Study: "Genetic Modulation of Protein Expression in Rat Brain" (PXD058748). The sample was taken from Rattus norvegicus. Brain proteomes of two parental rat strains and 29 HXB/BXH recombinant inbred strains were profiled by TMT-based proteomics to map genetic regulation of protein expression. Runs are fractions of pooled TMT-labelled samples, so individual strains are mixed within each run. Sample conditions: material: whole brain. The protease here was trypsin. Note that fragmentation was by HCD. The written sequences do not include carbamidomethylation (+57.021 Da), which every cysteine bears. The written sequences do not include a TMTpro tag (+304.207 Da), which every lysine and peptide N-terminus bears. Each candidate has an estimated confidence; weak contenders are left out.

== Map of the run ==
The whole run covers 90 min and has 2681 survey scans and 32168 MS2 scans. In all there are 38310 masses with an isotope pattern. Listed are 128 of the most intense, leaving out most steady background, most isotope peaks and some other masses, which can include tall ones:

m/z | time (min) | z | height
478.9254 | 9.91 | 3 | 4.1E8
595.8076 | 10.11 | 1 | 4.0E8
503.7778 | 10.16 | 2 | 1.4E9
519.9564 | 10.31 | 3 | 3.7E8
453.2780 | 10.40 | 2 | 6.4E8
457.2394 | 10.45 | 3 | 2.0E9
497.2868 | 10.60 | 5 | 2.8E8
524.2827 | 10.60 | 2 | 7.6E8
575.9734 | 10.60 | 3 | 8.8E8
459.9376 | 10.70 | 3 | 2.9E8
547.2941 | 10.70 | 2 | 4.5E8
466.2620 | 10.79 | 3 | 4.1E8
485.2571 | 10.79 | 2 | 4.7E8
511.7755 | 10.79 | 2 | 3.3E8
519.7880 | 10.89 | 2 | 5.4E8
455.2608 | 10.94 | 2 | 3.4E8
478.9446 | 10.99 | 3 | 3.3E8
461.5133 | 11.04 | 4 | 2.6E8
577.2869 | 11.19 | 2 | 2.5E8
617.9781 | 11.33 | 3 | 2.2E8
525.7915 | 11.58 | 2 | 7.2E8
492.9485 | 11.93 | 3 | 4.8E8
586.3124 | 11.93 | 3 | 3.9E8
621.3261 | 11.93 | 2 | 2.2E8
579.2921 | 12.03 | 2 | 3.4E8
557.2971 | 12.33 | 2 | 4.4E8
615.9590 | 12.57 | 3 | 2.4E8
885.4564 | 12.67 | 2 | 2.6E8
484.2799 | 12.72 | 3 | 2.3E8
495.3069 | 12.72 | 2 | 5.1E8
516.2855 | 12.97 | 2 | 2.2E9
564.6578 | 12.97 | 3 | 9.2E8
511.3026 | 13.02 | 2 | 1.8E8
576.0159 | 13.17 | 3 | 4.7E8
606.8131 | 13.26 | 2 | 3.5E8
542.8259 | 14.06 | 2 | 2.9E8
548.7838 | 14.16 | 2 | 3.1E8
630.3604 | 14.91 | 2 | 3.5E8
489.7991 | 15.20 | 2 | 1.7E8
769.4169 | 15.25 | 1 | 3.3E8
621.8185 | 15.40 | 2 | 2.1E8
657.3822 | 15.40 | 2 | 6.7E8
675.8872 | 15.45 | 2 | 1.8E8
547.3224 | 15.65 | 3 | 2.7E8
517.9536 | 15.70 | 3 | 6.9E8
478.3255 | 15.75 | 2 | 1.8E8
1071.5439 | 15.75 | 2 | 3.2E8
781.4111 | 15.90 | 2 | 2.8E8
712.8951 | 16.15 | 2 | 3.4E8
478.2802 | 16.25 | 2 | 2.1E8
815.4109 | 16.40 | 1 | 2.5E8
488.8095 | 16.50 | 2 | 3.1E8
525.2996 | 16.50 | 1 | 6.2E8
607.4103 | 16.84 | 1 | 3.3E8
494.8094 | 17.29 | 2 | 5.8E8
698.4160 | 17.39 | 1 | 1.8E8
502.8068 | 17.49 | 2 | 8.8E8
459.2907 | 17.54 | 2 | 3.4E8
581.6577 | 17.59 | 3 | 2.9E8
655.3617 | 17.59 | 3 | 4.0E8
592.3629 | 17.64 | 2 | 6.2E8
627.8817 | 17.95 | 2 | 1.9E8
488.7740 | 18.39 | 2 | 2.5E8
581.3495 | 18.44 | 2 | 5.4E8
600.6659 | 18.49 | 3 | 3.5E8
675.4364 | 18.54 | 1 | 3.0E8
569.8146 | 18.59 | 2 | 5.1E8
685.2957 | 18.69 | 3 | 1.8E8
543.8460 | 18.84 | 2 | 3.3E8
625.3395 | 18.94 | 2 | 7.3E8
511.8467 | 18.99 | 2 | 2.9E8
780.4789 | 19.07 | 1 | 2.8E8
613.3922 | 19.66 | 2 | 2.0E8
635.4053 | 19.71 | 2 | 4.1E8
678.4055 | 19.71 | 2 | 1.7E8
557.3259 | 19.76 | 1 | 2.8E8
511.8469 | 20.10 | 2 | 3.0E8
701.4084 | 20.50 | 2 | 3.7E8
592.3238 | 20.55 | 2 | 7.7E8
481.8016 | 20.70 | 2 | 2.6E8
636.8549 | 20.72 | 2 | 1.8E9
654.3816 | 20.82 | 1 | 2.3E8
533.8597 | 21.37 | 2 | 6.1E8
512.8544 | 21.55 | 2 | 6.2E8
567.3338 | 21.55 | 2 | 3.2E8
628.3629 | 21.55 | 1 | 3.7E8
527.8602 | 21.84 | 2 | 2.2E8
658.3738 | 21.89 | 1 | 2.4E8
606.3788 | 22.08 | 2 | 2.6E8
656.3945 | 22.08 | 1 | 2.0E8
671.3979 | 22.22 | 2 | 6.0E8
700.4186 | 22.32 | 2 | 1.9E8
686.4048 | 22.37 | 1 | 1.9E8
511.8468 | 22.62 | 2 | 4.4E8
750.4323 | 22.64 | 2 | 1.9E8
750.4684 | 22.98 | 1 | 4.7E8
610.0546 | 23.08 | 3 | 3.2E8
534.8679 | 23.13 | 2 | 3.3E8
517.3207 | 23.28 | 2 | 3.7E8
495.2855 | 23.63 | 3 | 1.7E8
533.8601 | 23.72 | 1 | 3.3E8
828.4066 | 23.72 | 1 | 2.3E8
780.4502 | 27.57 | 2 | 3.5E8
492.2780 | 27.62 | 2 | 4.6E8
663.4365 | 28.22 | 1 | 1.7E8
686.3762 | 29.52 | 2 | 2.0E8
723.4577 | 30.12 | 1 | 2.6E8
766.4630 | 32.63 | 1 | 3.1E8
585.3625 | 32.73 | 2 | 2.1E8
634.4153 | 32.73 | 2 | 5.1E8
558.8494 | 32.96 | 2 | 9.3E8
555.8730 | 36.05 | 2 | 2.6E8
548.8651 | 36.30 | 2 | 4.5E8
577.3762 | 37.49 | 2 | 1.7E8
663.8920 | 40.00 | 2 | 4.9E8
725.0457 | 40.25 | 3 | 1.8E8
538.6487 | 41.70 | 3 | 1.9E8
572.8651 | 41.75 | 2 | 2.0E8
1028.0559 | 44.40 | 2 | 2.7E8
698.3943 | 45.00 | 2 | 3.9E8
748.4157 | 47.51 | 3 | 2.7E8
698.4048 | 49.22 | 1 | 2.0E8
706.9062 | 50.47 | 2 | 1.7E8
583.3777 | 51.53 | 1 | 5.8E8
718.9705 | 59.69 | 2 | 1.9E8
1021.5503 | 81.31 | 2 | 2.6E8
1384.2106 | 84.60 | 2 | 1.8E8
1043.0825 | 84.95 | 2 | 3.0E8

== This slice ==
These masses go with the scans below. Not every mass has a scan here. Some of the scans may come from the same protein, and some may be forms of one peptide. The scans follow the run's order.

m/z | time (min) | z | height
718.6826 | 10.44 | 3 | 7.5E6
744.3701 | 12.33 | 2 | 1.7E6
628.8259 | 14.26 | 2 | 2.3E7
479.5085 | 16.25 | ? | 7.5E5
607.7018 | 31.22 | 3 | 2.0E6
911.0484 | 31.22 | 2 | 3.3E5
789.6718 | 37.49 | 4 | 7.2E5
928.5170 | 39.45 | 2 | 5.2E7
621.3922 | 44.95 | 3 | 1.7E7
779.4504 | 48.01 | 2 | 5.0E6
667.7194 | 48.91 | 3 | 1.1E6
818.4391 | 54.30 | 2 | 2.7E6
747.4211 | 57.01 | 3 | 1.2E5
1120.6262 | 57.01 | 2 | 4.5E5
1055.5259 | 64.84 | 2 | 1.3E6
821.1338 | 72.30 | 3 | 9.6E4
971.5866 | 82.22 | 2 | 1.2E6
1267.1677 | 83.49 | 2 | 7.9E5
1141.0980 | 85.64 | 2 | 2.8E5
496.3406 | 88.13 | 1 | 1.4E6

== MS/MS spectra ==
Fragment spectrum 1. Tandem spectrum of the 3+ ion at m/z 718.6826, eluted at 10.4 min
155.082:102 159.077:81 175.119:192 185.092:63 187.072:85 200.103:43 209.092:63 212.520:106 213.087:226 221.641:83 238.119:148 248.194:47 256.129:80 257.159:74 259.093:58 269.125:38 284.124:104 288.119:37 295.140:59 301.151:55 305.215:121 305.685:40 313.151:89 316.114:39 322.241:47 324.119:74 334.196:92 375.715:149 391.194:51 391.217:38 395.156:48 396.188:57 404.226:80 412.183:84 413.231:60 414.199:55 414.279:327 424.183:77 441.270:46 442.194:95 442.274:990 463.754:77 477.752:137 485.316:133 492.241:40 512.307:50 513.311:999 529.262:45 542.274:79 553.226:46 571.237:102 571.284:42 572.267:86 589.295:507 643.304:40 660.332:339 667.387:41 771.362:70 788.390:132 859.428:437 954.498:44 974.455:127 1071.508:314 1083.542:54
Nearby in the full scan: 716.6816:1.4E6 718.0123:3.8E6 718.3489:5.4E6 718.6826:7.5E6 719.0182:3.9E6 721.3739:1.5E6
Proposed sequence: HAPGTGEEPDAQAPTSER - 0.99
Source protein: Immunoglobulin superfamily containing leucine-rich repeat protein 2 (Islr2, M0R4G0)
Peak annotations:
155.082 102 PG internal
159.077 81 GT internal
175.119 192 y1
185.092 63 PD-CO internal
187.072 85 GE internal
200.103 43 AQ internal
209.092 63 none
212.520 106 none
213.087 226 PD internal
221.641 83 b1 2+
238.119 148 PGT-H2O internal
248.194 47 none
256.129 80 PGT internal
257.159 74 b2 2+
259.093 58 EE internal
269.125 38 none
284.124 104 PDA internal
288.119 37 TGE internal
295.140 59 none
301.151 55 none
305.215 121 tag ion
305.685 40 b3 2+
313.151 89 PGTG internal
316.114 39 GEE internal
322.241 47 none
324.119 74 none
334.196 92 b4 2+
375.715 149 b5-H2O 2+
391.194 51 y3
391.217 38 none
395.156 48 none
396.188 57 none
404.226 80 b6-H2O 2+
412.183 84 PDAQ internal
413.231 60 b6 2+
414.199 55 none
414.279 327 a1
424.183 77 none
441.270 46 none
442.194 95 PGTGE internal
442.274 990 b1
463.754 77 none
477.752 137 b7 2+
485.316 133 a2
492.241 40 y4
512.307 50 none
513.311 999 b2
529.262 45 none
542.274 79 b8 2+
553.226 46 none
571.237 102 PGTGEE internal
571.284 42 y5-H2O
572.267 86 y5-NH3
589.295 507 y5
643.304 40 y6-NH3
660.332 339 y6
667.387 41 b4
771.362 70 y7-NH3
788.390 132 y7
859.428 437 y8
954.498 44 b7
974.455 127 y9
1071.508 314 y10
1083.542 54 b8

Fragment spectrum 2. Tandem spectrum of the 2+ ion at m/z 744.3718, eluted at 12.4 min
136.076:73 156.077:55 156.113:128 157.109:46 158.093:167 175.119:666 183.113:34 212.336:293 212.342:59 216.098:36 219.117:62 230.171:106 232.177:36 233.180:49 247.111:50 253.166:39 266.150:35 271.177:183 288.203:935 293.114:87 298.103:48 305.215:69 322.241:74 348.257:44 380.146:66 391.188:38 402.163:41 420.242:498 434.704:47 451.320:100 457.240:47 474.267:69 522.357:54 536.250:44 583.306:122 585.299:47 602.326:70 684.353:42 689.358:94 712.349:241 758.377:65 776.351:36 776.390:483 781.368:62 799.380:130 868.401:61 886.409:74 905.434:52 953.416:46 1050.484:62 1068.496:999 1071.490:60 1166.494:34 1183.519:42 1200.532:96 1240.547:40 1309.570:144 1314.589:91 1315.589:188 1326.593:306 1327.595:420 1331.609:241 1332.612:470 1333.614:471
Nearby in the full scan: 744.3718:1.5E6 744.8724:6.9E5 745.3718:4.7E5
Proposed sequence: DYESSQGEIR - 0.99
Source protein: Uveal autoantigen with coiled-coil domains and ankyrin repeats (Uaca, A6J551)
Peak annotations:
136.076 73 Imm-Y
156.077 55 none
156.113 128 none
157.109 46 y1-H2O
158.093 167 y1-NH3
175.119 666 y1
183.113 34 none
212.336 293 none
212.342 59 none
216.098 36 SQ internal
219.117 62 none
230.171 106 none
232.177 36 none
233.180 49 none
247.111 50 none
253.166 39 none
266.150 35 none
271.177 183 y2-NH3
288.203 935 y2
293.114 87 YE internal
298.103 48 none
305.215 69 tag ion
322.241 74 none
348.257 44 none
380.146 66 YES internal
391.188 38 none
402.163 41 SQGE internal
420.242 498 b1
434.704 47 none
451.320 100 none
457.240 47 y4-NH3
474.267 69 y4
522.357 54 none
536.250 44 none
583.306 122 b2
585.299 47 y5-NH3
602.326 70 y5
684.353 42 a3
689.358 94 y6
712.349 241 b3
758.377 65 y7-H2O
776.351 36 none
776.390 483 y7
781.368 62 b4-H2O
799.380 130 b4
868.401 61 b5-H2O
886.409 74 b5
905.434 52 y8
953.416 46 none
1050.484 62 y9-H2O
1068.496 999 y9
1071.490 60 b7
1166.494 34 none
1183.519 42 b8-NH3
1200.532 96 b8
1240.547 40 none
1309.570 144 none
1314.589 91 none
1315.589 188 none
1326.593 306 none
1327.595 420 none
1331.609 241 none
1332.612 470 none
1333.614 471 none

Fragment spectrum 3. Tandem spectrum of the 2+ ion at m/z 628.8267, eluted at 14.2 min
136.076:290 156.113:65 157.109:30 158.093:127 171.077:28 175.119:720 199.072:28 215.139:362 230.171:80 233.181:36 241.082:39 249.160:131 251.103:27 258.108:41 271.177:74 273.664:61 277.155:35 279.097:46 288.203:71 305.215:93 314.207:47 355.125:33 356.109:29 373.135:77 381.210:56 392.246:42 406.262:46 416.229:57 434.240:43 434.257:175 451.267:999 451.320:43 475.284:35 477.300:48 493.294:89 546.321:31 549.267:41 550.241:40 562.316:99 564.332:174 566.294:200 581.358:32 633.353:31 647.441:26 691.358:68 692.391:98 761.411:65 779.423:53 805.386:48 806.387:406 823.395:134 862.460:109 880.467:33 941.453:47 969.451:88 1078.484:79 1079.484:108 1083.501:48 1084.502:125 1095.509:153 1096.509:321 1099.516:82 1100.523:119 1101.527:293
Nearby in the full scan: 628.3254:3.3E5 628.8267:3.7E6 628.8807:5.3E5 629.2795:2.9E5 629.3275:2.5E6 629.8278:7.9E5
Proposed sequence: EQEDYIR - 0.99
Source protein: Centrosomal protein 170 (Cep170, A0A0G2K315)
Peak annotations:
136.076 290 Imm-Y
156.113 65 none
157.109 30 y1-H2O
158.093 127 y1-NH3
171.077 28 none
175.119 720 y1
199.072 28 none
215.139 362 none
230.171 80 none
233.181 36 none
241.082 39 none
249.160 131 YI-CO internal
251.103 27 DY-CO internal
258.108 41 QE internal
271.177 74 y2-NH3
273.664 61 none
277.155 35 YI internal
279.097 46 DY internal
288.203 71 y2
305.215 93 tag ion
314.207 47 none
355.125 33 QED-H2O internal
356.109 29 none
373.135 77 QED internal
381.210 56 none
392.246 42 none
406.262 46 a1
416.229 57 none
434.240 43 y3-NH3
434.257 175 b1
451.267 999 y3
451.320 43 none
475.284 35 none
477.300 48 none
493.294 89 none
546.321 31 none
549.267 41 y4-NH3
550.241 40 none
562.316 99 b2
564.332 174 none
566.294 200 y4
581.358 32 none
633.353 31 none
647.441 26 none
691.358 68 b3
692.391 98 none
761.411 65 none
779.423 53 none
805.386 48 y6-H2O
806.387 406 b4
823.395 134 y6
862.460 109 none
880.467 33 none
941.453 47 a5
969.451 88 b5
1078.484 79 none
1079.484 108 none
1083.501 48 none
1084.502 125 none
1095.509 153 none
1096.509 321 none
1099.516 82 none
1100.523 119 none
1101.527 293 none

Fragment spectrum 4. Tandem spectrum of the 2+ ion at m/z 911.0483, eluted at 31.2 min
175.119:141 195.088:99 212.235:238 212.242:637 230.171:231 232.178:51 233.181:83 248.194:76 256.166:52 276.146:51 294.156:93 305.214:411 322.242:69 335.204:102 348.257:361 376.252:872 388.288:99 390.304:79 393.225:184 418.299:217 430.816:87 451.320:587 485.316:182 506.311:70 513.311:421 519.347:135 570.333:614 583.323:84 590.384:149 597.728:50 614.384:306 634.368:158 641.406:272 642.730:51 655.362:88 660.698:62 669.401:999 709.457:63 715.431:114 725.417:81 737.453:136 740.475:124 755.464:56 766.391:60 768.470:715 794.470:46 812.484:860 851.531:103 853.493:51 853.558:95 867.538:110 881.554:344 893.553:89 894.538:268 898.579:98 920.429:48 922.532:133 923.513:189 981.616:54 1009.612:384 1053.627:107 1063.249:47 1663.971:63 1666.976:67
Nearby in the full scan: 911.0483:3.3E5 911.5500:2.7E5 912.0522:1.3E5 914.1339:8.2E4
Proposed sequence: AHGVVIQPTYK - 0.99
Source protein: OX-2 membrane glycoprotein (Cd200, P04218)
Peak annotations:
175.119 141 none
195.088 99 HG internal
212.235 238 none
212.242 637 none
230.171 231 none
232.178 51 none
233.181 83 none
248.194 76 none
256.166 52 GVV internal
276.146 51 none
294.156 93 HGV internal
305.214 411 tag ion
322.242 69 none
335.204 102 none
348.257 361 a1
376.252 872 b1
388.288 99 none
390.304 79 none
393.225 184 HGVV internal
418.299 217 none
430.816 87 none
451.320 587 y1
485.316 182 a2
506.311 70 none
513.311 421 b2
519.347 135 none
570.333 614 b3
583.323 84 none
590.384 149 none
597.728 50 none
614.384 306 y2
634.368 158 none
641.406 272 a4
642.730 51 none
655.362 88 none
660.698 62 none
669.401 999 b4
709.457 63 none
715.431 114 y3
725.417 81 none
737.453 136 none
740.475 124 a5
755.464 56 none
766.391 60 none
768.470 715 b5
794.470 46 y4-H2O
812.484 860 y4
851.531 103 none
853.493 51 none
853.558 95 a6
867.538 110 none
881.554 344 b6
893.553 89 none
894.538 268 none
898.579 98 none
920.429 48 none
922.532 133 y5-H2O
923.513 189 y5-NH3
981.616 54 a7
1009.612 384 b7
1053.627 107 y6
1063.249 47 none
1663.971 63 none
1666.976 67 none

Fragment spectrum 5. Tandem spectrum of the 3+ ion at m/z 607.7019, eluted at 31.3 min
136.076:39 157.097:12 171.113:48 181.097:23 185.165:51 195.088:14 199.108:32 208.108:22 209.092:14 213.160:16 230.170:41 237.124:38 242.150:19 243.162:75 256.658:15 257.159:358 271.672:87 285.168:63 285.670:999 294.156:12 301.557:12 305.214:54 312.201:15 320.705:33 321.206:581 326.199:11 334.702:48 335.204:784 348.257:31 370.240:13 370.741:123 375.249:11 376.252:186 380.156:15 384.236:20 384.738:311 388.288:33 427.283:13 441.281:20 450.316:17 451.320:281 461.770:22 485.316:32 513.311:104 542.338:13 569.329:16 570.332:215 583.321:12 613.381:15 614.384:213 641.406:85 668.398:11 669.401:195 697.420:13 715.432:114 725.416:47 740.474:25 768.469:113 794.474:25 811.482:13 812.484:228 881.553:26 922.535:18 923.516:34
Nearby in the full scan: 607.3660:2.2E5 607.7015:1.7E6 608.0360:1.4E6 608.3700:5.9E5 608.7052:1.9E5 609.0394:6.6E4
Same neutral mass as scan 4, in a different charge state and at about the same time. Recurring here: that scan's b3, b4, b5, b6, y1, y2, y3 and y4.
Proposed sequence: AHGVVIQPTYK - 0.99
Source protein: OX-2 membrane glycoprotein (Cd200, P04218)
Peak annotations:
136.076 39 Imm-Y
157.097 12 GV internal
171.113 48 PT-CO internal
181.097 23 PT-H2O internal
185.165 51 VI-CO internal
195.088 14 HG internal
199.108 32 PT internal
208.108 22 none
209.092 14 none
213.160 16 VI internal
230.170 41 none
237.124 38 none
242.150 19 IQ internal
243.162 75 none
256.658 15 none
257.159 358 b2 2+
271.672 87 none
285.168 63 none
285.670 999 b3 2+
294.156 12 HGV internal
301.557 12 none
305.214 54 tag ion
312.201 15 none
320.705 33 none
321.206 581 none
326.199 11 b4-H2O 2+
334.702 48 none
335.204 784 b4 2+
348.257 31 a1
370.240 13 none
370.741 123 none
375.249 11 none
376.252 186 b1
380.156 15 none
384.236 20 none
384.738 311 b5 2+
388.288 33 none
427.283 13 none
441.281 20 b6 2+
450.316 17 none
451.320 281 y1
461.770 22 y5-H2O 2+
485.316 32 a2
513.311 104 b2
542.338 13 a3
569.329 16 none
570.332 215 b3
583.321 12 none
613.381 15 none
614.384 213 y2
641.406 85 a4
668.398 11 none
669.401 195 b4
697.420 13 y3-H2O
715.432 114 y3
725.416 47 none
740.474 25 a5
768.469 113 b5
794.474 25 y4-H2O
811.482 13 none
812.484 228 y4
881.553 26 b6
922.535 18 y5-H2O
923.516 34 y5-NH3

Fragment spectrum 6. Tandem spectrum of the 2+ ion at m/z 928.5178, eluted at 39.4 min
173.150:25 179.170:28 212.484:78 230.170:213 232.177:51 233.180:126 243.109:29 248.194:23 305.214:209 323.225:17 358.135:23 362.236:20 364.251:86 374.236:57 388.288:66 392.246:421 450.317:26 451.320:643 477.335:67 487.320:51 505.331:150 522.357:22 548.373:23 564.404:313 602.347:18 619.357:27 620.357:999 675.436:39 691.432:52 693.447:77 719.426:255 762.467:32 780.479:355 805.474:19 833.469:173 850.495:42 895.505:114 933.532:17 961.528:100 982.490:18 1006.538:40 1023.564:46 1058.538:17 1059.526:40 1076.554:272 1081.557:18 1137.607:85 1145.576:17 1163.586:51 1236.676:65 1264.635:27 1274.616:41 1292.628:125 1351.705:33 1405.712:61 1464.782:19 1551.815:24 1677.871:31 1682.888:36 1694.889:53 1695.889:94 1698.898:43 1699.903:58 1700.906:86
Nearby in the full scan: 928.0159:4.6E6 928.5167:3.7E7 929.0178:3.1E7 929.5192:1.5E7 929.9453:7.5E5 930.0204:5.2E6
Proposed sequence: SLDVNQDSELK - 0.99
Source protein: S100 calcium binding protein A13 (S100a13, A0ABK0L907)
Peak annotations:
173.150 25 none
179.170 28 none
212.484 78 none
230.170 213 none
232.177 51 none
233.180 126 none
243.109 29 NQ internal
248.194 23 none
305.214 209 tag ion
323.225 17 none
358.135 23 NQD internal
362.236 20 none
364.251 86 a1
374.236 57 none
388.288 66 none
392.246 421 b1
450.317 26 none
451.320 643 y1
477.335 67 a2
487.320 51 b2-H2O
505.331 150 b2
522.357 22 none
548.373 23 none
564.404 313 y2
602.347 18 b3-H2O
619.357 27 none
620.357 999 b3
675.436 39 y3-H2O
691.432 52 a4
693.447 77 y3
719.426 255 b4
762.467 32 y4-H2O
780.479 355 y4
805.474 19 a5
833.469 173 b5
850.495 42 none
895.505 114 y5
933.532 17 a6
961.528 100 b6
982.490 18 none
1006.538 40 y6-NH3
1023.564 46 y6
1058.538 17 b7-H2O
1059.526 40 b7-NH3
1076.554 272 b7
1081.557 18 none
1137.607 85 y7
1145.576 17 b8-H2O
1163.586 51 b8
1236.676 65 y8
1264.635 27 a9
1274.616 41 b9-H2O
1292.628 125 b9
1351.705 33 y9
1405.712 61 b10
1464.782 19 y10
1551.815 24 none
1677.871 31 none
1682.888 36 none
1694.889 53 none
1695.889 94 none
1698.898 43 none
1699.903 58 none
1700.906 86 none

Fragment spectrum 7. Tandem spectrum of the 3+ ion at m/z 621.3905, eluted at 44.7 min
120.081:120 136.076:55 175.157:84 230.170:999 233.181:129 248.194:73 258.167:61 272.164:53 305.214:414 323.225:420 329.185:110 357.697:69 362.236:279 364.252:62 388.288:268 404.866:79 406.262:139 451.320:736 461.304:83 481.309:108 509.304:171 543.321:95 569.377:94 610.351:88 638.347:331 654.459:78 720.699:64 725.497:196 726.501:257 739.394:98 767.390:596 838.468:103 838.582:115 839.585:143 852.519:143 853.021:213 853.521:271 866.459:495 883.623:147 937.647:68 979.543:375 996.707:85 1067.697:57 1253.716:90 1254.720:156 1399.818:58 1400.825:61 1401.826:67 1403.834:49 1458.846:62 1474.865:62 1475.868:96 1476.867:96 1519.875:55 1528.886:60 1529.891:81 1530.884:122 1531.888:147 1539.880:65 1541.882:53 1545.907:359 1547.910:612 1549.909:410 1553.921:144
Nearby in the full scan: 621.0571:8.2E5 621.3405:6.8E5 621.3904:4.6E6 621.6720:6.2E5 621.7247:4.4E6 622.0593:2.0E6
Proposed sequence: GFEEVIKK - 0.99
Source protein: Mitochondrial import receptor subunit TOM70 (Tomm70, Q75Q39)
Peak annotations:
120.081 120 Imm-F
136.076 55 none
175.157 84 none
230.170 999 none
233.181 129 none
248.194 73 none
258.167 61 none
272.164 53 none
305.214 414 tag ion
323.225 420 none
329.185 110 none
357.697 69 none
362.236 279 b1
364.252 62 none
388.288 268 none
404.866 79 none
406.262 139 none
451.320 736 y1
461.304 83 none
481.309 108 a2
509.304 171 b2
543.321 95 none
569.377 94 none
610.351 88 a3
638.347 331 b3
654.459 78 none
720.699 64 none
725.497 196 none
726.501 257 none
739.394 98 a4
767.390 596 b4
838.468 103 a5
838.582 115 none
839.585 143 none
852.519 143 none
853.021 213 none
853.521 271 none
866.459 495 b5
883.623 147 y2
937.647 68 none
979.543 375 b6
996.707 85 y3
1067.697 57 none
1253.716 90 none
1254.720 156 none
1399.818 58 none
1400.825 61 none
1401.826 67 none
1403.834 49 none
1458.846 62 none
1474.865 62 none
1475.868 96 none
1476.867 96 none
1519.875 55 none
1528.886 60 none
1529.891 81 none
1530.884 122 none
1531.888 147 none
1539.880 65 none
1541.882 53 none
1545.907 359 none
1547.910 612 none
1549.909 410 none
1553.921 144 none

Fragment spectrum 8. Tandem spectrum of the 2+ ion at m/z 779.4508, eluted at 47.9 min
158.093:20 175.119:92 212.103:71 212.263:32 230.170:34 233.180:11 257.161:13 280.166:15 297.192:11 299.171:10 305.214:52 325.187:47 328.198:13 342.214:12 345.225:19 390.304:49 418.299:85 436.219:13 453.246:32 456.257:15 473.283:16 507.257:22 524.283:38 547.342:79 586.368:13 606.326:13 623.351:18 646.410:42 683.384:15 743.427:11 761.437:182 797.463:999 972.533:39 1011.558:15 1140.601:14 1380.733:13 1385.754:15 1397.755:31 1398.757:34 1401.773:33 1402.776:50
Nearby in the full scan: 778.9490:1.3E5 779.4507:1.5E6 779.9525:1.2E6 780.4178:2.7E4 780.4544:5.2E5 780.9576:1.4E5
Proposed sequence: LEVDPNIQAVR - 0.99
Source protein: Keratin, type II cytoskeletal 8 (Krt8, Q10758) (or a close relative)
Peak annotations:
158.093 20 y1-NH3
175.119 92 y1
212.103 71 PN internal
212.263 32 none
230.170 34 none
233.180 11 none
257.161 13 y2-NH3
280.166 15 none
297.192 11 none
299.171 10 QAV internal
305.214 52 tag ion
325.187 47 PNI internal
328.198 13 y3-NH3
342.214 12 none
345.225 19 y3
390.304 49 a1
418.299 85 b1
436.219 13 none
453.246 32 PNIQ internal
456.257 15 y4-NH3
473.283 16 y4
507.257 22 none
524.283 38 PNIQA internal
547.342 79 b2
586.368 13 y5
606.326 13 none
623.351 18 PNIQAV internal
646.410 42 b3
683.384 15 y6-NH3
743.427 11 b4-H2O
761.437 182 b4
797.463 999 y7
972.533 39 b6
1011.558 15 y9
1140.601 14 y10
1380.733 13 none
1385.754 15 none
1397.755 31 none
1398.757 34 none
1401.773 33 none
1402.776 50 none

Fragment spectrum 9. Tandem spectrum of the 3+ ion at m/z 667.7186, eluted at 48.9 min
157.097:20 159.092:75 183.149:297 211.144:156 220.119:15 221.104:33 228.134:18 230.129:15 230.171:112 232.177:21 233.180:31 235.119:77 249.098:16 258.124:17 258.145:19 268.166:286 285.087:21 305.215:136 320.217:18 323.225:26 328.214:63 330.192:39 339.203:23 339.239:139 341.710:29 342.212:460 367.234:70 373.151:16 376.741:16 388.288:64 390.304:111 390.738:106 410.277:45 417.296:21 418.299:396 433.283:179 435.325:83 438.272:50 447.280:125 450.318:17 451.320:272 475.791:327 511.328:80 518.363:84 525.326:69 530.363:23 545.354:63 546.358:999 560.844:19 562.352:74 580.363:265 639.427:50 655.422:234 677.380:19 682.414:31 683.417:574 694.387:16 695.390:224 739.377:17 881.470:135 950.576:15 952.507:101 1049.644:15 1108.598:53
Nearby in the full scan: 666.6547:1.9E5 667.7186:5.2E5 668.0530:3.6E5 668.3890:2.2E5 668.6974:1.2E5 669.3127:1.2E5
Proposed sequence: LQHPLGVAWDEK - 0.99
Source protein: NHL repeat containing 2 (Nhlrc2, A0ABK0M4I3)
Peak annotations:
157.097 20 GV internal
159.092 75 Imm-W
183.149 297 PL-CO internal
211.144 156 PL internal
220.119 15 none
221.104 33 none
228.134 18 GVA internal
230.129 15 AW-CO internal
230.171 112 none
232.177 21 none
233.180 31 none
235.119 77 HP internal
249.098 16 none
258.124 17 AW internal
258.145 19 none
268.166 286 PLG internal
285.087 21 none
305.215 136 tag ion
320.217 18 none
323.225 26 none
328.214 63 none
330.192 39 none
339.203 23 none
339.239 139 none
341.710 29 none
342.212 460 b3 2+
367.234 70 PLGV internal
373.151 16 AWD internal
376.741 16 none
388.288 64 none
390.304 111 a1
390.738 106 b4 2+
410.277 45 none
417.296 21 none
418.299 396 b1
433.283 179 none
435.325 83 none
438.272 50 b5-H2O 2+
447.280 125 b5 2+
450.318 17 none
451.320 272 y1
475.791 327 b6 2+
511.328 80 none
518.363 84 a2
525.326 69 b7 2+
530.363 23 none
545.354 63 none
546.358 999 b2
560.844 19 b8 2+
562.352 74 y2-H2O
580.363 265 y2
639.427 50 none
655.422 234 a3
677.380 19 y3-H2O
682.414 31 none
683.417 574 b3
694.387 16 none
695.390 224 y3
739.377 17 none
881.470 135 y4
950.576 15 b6
952.507 101 y5
1049.644 15 b7
1108.598 53 y7

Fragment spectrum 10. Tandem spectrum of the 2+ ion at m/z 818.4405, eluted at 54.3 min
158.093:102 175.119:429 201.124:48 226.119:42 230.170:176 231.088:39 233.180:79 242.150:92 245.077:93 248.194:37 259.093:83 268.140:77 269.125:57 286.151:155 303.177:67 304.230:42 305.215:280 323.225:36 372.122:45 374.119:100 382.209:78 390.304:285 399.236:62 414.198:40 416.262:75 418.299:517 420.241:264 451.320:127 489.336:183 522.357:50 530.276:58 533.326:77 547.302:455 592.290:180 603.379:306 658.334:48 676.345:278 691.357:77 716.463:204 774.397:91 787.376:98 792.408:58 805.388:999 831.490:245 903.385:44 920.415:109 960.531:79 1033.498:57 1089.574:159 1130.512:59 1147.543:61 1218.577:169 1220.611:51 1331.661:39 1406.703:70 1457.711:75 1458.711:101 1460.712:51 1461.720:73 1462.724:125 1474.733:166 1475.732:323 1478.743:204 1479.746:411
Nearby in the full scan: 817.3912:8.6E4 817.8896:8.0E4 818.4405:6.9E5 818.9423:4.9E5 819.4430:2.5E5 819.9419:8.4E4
Proposed sequence: LANIDEEMLQR - 0.99
Source protein: Arginine--tRNA ligase, cytoplasmic (Rars1, P40329)
Peak annotations:
158.093 102 y1-NH3
175.119 429 y1
201.124 48 none
226.119 42 none
230.170 176 none
231.088 39 none
233.180 79 none
242.150 92 LQ internal
245.077 93 DE internal
248.194 37 none
259.093 83 EE internal
268.140 77 none
269.125 57 none
286.151 155 y2-NH3
303.177 67 y2
304.230 42 none
305.215 280 tag ion
323.225 36 none
372.122 45 none
374.119 100 DEE internal
382.209 78 none
390.304 285 a1
399.236 62 y3-NH3
414.198 40 ANID internal
416.262 75 y3
418.299 517 b1
420.241 264 none
451.320 127 none
489.336 183 b2
522.357 50 none
530.276 58 y4-NH3
533.326 77 none
547.302 455 y4
592.290 180 none
603.379 306 b3
658.334 48 y5-H2O
676.345 278 y5
691.357 77 none
716.463 204 b4
774.397 91 none
787.376 98 y6-H2O
792.408 58 none
805.388 999 y6
831.490 245 b5
903.385 44 y7-NH3
920.415 109 y7
960.531 79 b6
1033.498 57 y8
1089.574 159 b7
1130.512 59 y9-NH3
1147.543 61 y9
1218.577 169 y10
1220.611 51 b8
1331.661 39 none
1406.703 70 none
1457.711 75 none
1458.711 101 none
1460.712 51 none
1461.720 73 none
1462.724 125 none
1474.733 166 none
1475.732 323 none
1478.743 204 none
1479.746 411 none

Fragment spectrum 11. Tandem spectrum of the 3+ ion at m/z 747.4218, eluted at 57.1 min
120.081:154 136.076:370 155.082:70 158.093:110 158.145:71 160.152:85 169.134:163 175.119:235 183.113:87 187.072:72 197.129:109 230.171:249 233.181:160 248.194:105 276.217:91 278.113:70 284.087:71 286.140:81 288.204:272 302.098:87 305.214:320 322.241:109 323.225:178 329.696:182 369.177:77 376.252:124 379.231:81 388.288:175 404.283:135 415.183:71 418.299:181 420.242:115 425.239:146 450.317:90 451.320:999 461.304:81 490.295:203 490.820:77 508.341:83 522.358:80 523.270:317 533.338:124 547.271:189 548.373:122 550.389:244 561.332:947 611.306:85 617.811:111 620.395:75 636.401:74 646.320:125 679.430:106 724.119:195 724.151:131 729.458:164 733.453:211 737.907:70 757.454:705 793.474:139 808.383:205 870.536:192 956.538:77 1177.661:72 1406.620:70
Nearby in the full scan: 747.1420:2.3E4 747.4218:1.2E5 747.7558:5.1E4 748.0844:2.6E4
Proposed sequence: GQAPVIDGELYNEVK - 0.99
Source protein: Nuclear migration protein nudC (Nudc, Q63525)
Peak annotations:
120.081 154 none
136.076 370 Imm-Y
155.082 70 none
158.093 110 none
158.145 71 none
160.152 85 none
169.134 163 none
175.119 235 none
183.113 87 none
187.072 72 none
197.129 109 none
230.171 249 none
233.181 160 none
248.194 105 none
276.217 91 none
278.113 70 none
284.087 71 DGE-H2O internal
286.140 81 IDG internal
288.204 272 none
302.098 87 DGE internal
305.214 320 tag ion
322.241 109 none
323.225 178 none
329.696 182 none
369.177 77 none
376.252 124 none
379.231 81 none
388.288 175 none
404.283 135 none
415.183 71 IDGE internal
418.299 181 none
420.242 115 none
425.239 146 PVID internal
450.317 90 none
451.320 999 y1
461.304 81 none
490.295 203 b2
490.820 77 none
508.341 83 none
522.358 80 none
523.270 317 none
533.338 124 a3
547.271 189 none
548.373 122 none
550.389 244 y2
561.332 947 b3
611.306 85 PVIDGE internal
617.811 111 none
620.395 75 none
636.401 74 none
646.320 125 none
679.430 106 y3
724.119 195 none
724.151 131 none
729.458 164 a5
733.453 211 none
737.907 70 none
757.454 705 b5
793.474 139 y4
808.383 205 none
870.536 192 b6
956.538 77 y5
1177.661 72 none
1406.620 70 none

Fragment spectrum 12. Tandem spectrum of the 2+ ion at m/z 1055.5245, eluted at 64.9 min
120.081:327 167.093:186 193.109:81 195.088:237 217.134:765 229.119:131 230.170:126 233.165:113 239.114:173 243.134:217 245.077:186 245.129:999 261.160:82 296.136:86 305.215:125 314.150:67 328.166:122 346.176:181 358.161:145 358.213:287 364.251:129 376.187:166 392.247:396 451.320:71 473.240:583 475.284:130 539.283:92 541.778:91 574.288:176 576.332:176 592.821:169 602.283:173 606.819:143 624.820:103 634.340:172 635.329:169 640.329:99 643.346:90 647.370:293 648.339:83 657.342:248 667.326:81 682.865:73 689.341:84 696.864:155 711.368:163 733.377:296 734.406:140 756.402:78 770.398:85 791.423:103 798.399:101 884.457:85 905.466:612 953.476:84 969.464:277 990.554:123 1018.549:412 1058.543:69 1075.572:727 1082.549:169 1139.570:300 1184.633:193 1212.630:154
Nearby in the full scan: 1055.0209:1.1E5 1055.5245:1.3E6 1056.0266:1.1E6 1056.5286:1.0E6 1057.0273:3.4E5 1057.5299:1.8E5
Proposed sequence: SM(ox)TASGNLGHTPFLDEL - 0.99
Source protein: Cytochrome b-c1 complex subunit 2, mitochondrial (Uqcrc2, P32551)
Peak annotations:
120.081 327 Imm-F
167.093 186 none
193.109 81 none
195.088 237 none
217.134 765 none
229.119 131 none
230.170 126 none
233.165 113 none
239.114 173 none
243.134 217 y2-H2O
245.077 186 none
245.129 999 none
261.160 82 none
296.136 86 GHT internal
305.215 125 tag ion
314.150 67 none
328.166 122 TPF-H2O internal
346.176 181 TPF internal
358.161 145 y3-H2O
358.213 287 PFL internal
364.251 129 a1
376.187 166 FLD internal
392.247 396 b1
451.320 71 none
473.240 583 PFLD internal
475.284 130 b2-CH4SO
539.283 92 b2
541.778 91 none
574.288 176 none
576.332 176 b3-CH4SO
592.821 169 none
602.283 173 PFLDE internal
606.819 143 none
624.820 103 none
634.340 172 none
635.329 169 none
640.329 99 b3
643.346 90 none
647.370 293 b4-CH4SO
648.339 83 none
657.342 248 none
667.326 81 none
682.865 73 none
689.341 84 b11 2+
696.864 155 none
711.368 163 b4
733.377 296 y6
734.406 140 b5-CH4SO
756.402 78 none
770.398 85 none
791.423 103 b6-CH4SO
798.399 101 b5
884.457 85 none
905.466 612 b7-CH4SO
953.476 84 y8-H2O
969.464 277 b7
990.554 123 none
1018.549 412 b8-CH4SO
1058.543 69 none
1075.572 727 b9-CH4SO
1082.549 169 b8
1139.570 300 b9
1184.633 193 none
1212.630 154 b10-CH4SO

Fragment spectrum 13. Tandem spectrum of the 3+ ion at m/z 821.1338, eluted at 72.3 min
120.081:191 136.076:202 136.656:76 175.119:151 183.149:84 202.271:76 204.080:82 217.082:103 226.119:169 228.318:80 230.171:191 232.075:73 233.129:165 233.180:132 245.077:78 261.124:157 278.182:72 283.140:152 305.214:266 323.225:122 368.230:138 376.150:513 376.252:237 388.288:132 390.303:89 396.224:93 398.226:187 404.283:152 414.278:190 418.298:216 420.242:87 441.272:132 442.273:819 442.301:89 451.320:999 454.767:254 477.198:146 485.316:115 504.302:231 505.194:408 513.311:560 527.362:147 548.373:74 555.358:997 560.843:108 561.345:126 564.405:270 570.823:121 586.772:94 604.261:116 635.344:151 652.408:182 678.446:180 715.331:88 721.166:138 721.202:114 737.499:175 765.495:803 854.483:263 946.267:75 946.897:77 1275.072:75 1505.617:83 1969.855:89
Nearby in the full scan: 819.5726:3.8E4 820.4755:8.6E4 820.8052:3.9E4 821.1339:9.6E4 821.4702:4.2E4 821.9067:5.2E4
Proposed sequence: HLPLPYDEVICAANLK - 0.99
Source protein: FIG4 phosphoinositide 5-phosphatase (Fig4, A6KTC8)
Peak annotations:
120.081 191 none
136.076 202 Imm-Y
136.656 76 none
175.119 151 none
183.149 84 none
202.271 76 none
204.080 82 CA-CO internal
217.082 103 DE-CO internal
226.119 169 none
228.318 80 none
230.171 191 none
232.075 73 CA internal
233.129 165 PY-CO internal
233.180 132 none
245.077 78 DE internal
261.124 157 PY internal
278.182 72 b2 2+
283.140 152 none
305.214 266 tag ion
323.225 122 none
368.230 138 none
376.150 513 PYD internal
376.252 237 none
388.288 132 none
390.303 89 none
396.224 93 none
398.226 187 none
404.283 152 none
414.278 190 a1
418.298 216 none
420.242 87 none
441.272 132 none
442.273 819 b1
442.301 89 none
451.320 999 y1
454.767 254 none
477.198 146 none
485.316 115 none
504.302 231 b6-H2O 2+
505.194 408 PYDE internal
513.311 560 b6 2+
527.362 147 a2
548.373 74 none
555.358 997 b2
560.843 108 none
561.345 126 none
564.405 270 y2
570.823 121 b7 2+
586.772 94 none
604.261 116 PYDEV internal
635.344 151 b8 2+
652.408 182 b3
678.446 180 y3
715.331 88 PLPYDE internal
721.166 138 none
721.202 114 none
737.499 175 a4
765.495 803 b4
854.483 263 none
946.267 75 none
946.897 77 none
1275.072 75 none
1505.617 83 none
1969.855 89 none

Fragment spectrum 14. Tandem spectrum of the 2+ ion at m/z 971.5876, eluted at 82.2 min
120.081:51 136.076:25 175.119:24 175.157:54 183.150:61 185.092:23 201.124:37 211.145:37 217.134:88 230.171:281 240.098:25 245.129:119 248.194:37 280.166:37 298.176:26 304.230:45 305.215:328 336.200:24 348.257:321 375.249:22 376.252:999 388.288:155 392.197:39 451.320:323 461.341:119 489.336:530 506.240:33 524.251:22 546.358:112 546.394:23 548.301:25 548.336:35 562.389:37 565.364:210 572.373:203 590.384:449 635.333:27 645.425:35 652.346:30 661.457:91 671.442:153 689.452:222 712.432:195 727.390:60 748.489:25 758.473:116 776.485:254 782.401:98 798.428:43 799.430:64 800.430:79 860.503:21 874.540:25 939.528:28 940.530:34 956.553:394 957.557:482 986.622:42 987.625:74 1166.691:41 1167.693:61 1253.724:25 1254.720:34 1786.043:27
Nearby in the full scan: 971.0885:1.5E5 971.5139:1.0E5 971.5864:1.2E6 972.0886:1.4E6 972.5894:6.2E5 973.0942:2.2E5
Proposed sequence: AITVSPIPFFNK - 0.99
Source protein: Auxilin (Dnajc6, A0A8I6AMT9)
Peak annotations:
120.081 51 Imm-F
136.076 25 none
175.119 24 none
175.157 54 none
183.150 61 PI-CO internal
185.092 23 SP internal
201.124 37 TV internal
211.145 37 PI internal
217.134 88 PF-CO internal
230.171 281 none
240.098 25 none
245.129 119 PF internal
248.194 37 none
280.166 37 SPI-H2O internal
298.176 26 SPI internal
304.230 45 none
305.215 328 tag ion
336.200 24 none
348.257 321 a1
375.249 22 none
376.252 999 b1
388.288 155 none
392.197 39 PFF internal
451.320 323 y1
461.341 119 a2
489.336 530 b2
506.240 33 PFFN internal
524.251 22 none
546.358 112 none
546.394 23 none
548.301 25 none
548.336 35 y2-NH3
562.389 37 a3
565.364 210 y2
572.373 203 b3-H2O
590.384 449 b3
635.333 27 none
645.425 35 none
652.346 30 none
661.457 91 a4
671.442 153 b4-H2O
689.452 222 b4
712.432 195 y3
727.390 60 none
748.489 25 a5
758.473 116 b5-H2O
776.485 254 b5
782.401 98 none
798.428 43 none
799.430 64 none
800.430 79 none
860.503 21 none
874.540 25 none
939.528 28 y5-NH3
940.530 34 none
956.553 394 y5
957.557 482 none
986.622 42 b7
987.625 74 none
1166.691 41 y7
1167.693 61 none
1253.724 25 y8
1254.720 34 y8 isotope
1786.043 27 none

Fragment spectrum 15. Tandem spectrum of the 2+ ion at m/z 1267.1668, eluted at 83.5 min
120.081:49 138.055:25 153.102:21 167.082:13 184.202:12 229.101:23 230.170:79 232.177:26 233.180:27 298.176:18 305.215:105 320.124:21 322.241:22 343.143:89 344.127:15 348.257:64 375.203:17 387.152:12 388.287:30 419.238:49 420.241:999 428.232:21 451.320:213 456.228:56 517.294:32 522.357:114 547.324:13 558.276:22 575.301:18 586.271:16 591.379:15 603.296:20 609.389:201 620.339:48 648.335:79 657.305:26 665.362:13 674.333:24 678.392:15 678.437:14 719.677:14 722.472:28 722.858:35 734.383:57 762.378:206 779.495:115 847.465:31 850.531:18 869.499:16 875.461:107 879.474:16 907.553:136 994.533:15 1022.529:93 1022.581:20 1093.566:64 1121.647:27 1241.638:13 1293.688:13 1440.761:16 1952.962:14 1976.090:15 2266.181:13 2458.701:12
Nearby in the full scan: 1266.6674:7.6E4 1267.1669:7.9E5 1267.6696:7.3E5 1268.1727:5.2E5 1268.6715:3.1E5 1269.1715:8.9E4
Proposed sequence: DPMNLFAFGDVDGAGISAK - 0.99
Source protein: NHL repeat containing 2 (Nhlrc2, A0ABK0M4I3)
Peak annotations:
120.081 49 Imm-F
138.055 25 none
153.102 21 none
167.082 13 none
184.202 12 none
229.101 23 PM internal
230.170 79 none
232.177 26 none
233.180 27 none
298.176 18 none
305.215 105 tag ion
320.124 21 FGD internal
322.241 22 none
343.143 89 PMN internal
344.127 15 none
348.257 64 none
375.203 17 NLF internal
387.152 12 GDVD internal
388.287 30 none
419.238 49 none
420.241 999 b1
428.232 21 none
451.320 213 y1
456.228 56 PMNL internal
517.294 32 b2
522.357 114 y2
547.324 13 none
558.276 22 none
575.301 18 none
586.271 16 none
591.379 15 y3-H2O
603.296 20 PMNLF internal
609.389 201 y3
620.339 48 a3
648.335 79 b3
657.305 26 none
665.362 13 none
674.333 24 PMNLFA internal
678.392 15 none
678.437 14 none
719.677 14 none
722.472 28 y4
722.858 35 none
734.383 57 a4
762.378 206 b4
779.495 115 y5
847.465 31 a5
850.531 18 y6
869.499 16 none
875.461 107 b5
879.474 16 none
907.553 136 y7
994.533 15 a6
1022.529 93 b6
1022.581 20 y8
1093.566 64 b7
1121.647 27 y9
1241.638 13 none
1293.688 13 y11
1440.761 16 y12
1952.962 14 none
1976.090 15 none
2266.181 13 none
2458.701 12 none

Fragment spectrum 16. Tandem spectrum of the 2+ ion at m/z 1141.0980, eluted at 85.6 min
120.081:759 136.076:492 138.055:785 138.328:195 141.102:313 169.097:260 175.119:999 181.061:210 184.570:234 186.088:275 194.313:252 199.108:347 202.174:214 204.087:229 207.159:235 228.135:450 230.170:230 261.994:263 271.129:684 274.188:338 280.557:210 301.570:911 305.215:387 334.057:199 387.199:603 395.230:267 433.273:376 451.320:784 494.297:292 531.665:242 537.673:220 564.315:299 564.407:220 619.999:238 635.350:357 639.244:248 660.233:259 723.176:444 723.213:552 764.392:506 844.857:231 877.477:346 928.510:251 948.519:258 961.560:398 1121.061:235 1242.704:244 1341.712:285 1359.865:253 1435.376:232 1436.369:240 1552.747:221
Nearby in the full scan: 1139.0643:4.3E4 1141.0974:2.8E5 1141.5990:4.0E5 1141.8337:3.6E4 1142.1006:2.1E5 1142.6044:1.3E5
Proposed sequence: QMAEIAVNAVLTVADM(ox)ER - 0.90
Source protein: T-complex protein 1 subunit epsilon (Cct5, Q68FQ0)
Peak annotations:
120.081 759 none
136.076 492 none
138.055 785 none
138.328 195 none
141.102 313 none
169.097 260 none
175.119 999 y1
181.061 210 none
184.570 234 none
186.088 275 none
194.313 252 none
199.108 347 none
202.174 214 none
204.087 229 none
207.159 235 none
228.135 450 none
230.170 230 none
261.994 263 none
271.129 684 none
274.188 338 none
280.557 210 none
301.570 911 none
305.215 387 tag ion
334.057 199 none
387.199 603 y3-CH4SO
395.230 267 none
433.273 376 b1
451.320 784 none
494.297 292 none
531.665 242 none
537.673 220 none
564.315 299 b2
564.407 220 none
619.999 238 none
635.350 357 b3
639.244 248 none
660.233 259 none
723.176 444 none
723.213 552 none
764.392 506 b4
844.857 231 none
877.477 346 b5
928.510 251 none
948.519 258 b6
961.560 398 none
1121.061 235 none
1242.704 244 none
1341.712 285 none
1359.865 253 none
1435.376 232 none
1436.369 240 none
1552.747 221 none

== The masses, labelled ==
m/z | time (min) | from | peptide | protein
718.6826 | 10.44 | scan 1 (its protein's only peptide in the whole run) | HAPGTGEEPDAQAPTSER | Islr2 (rests on one peptide)
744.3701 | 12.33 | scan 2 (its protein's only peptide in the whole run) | DYESSQGEIR | Uaca (rests on one peptide)
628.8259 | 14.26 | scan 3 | EQEDYIR | Cep170
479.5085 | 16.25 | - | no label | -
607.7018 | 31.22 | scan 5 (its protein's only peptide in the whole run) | AHGVVIQPTYK | Cd200 (rests on one peptide)
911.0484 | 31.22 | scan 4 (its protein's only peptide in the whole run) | AHGVVIQPTYK | Cd200 (rests on one peptide)
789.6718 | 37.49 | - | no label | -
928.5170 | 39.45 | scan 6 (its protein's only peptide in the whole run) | SLDVNQDSELK | S100a13 (rests on one peptide)
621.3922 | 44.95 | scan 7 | GFEEVIKK | Tomm70
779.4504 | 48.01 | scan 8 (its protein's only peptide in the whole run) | LEVDPNIQAVR | Krt8 (or a close relative) (rests on one peptide)
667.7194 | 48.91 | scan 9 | LQHPLGVAWDEK | Nhlrc2
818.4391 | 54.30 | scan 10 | LANIDEEMLQR | Rars1
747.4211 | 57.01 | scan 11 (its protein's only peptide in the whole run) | GQAPVIDGELYNEVK | Nudc (rests on one peptide)
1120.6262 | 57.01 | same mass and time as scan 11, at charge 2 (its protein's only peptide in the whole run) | GQAPVIDGELYNEVK | Nudc (rests on one peptide)
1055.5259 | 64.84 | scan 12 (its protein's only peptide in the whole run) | SM(ox)TASGNLGHTPFLDEL | Uqcrc2 (rests on one peptide)
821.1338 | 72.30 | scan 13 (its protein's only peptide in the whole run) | HLPLPYDEVICAANLK | Fig4 (rests on one peptide)
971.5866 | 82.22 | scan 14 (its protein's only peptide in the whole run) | AITVSPIPFFNK | Dnajc6 (rests on one peptide)
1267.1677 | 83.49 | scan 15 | DPMNLFAFGDVDGAGISAK | Nhlrc2
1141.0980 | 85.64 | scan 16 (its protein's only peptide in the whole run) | QMAEIAVNAVLTVADM(ox)ER | Cct5 (rests on one peptide)
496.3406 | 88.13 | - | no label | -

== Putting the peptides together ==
- Scans 9 and 15: 2 peptides of NHL repeat containing 2 (Nhlrc2, A0ABK0M4I3). These scans cover residues 455-485 of its 752 residues.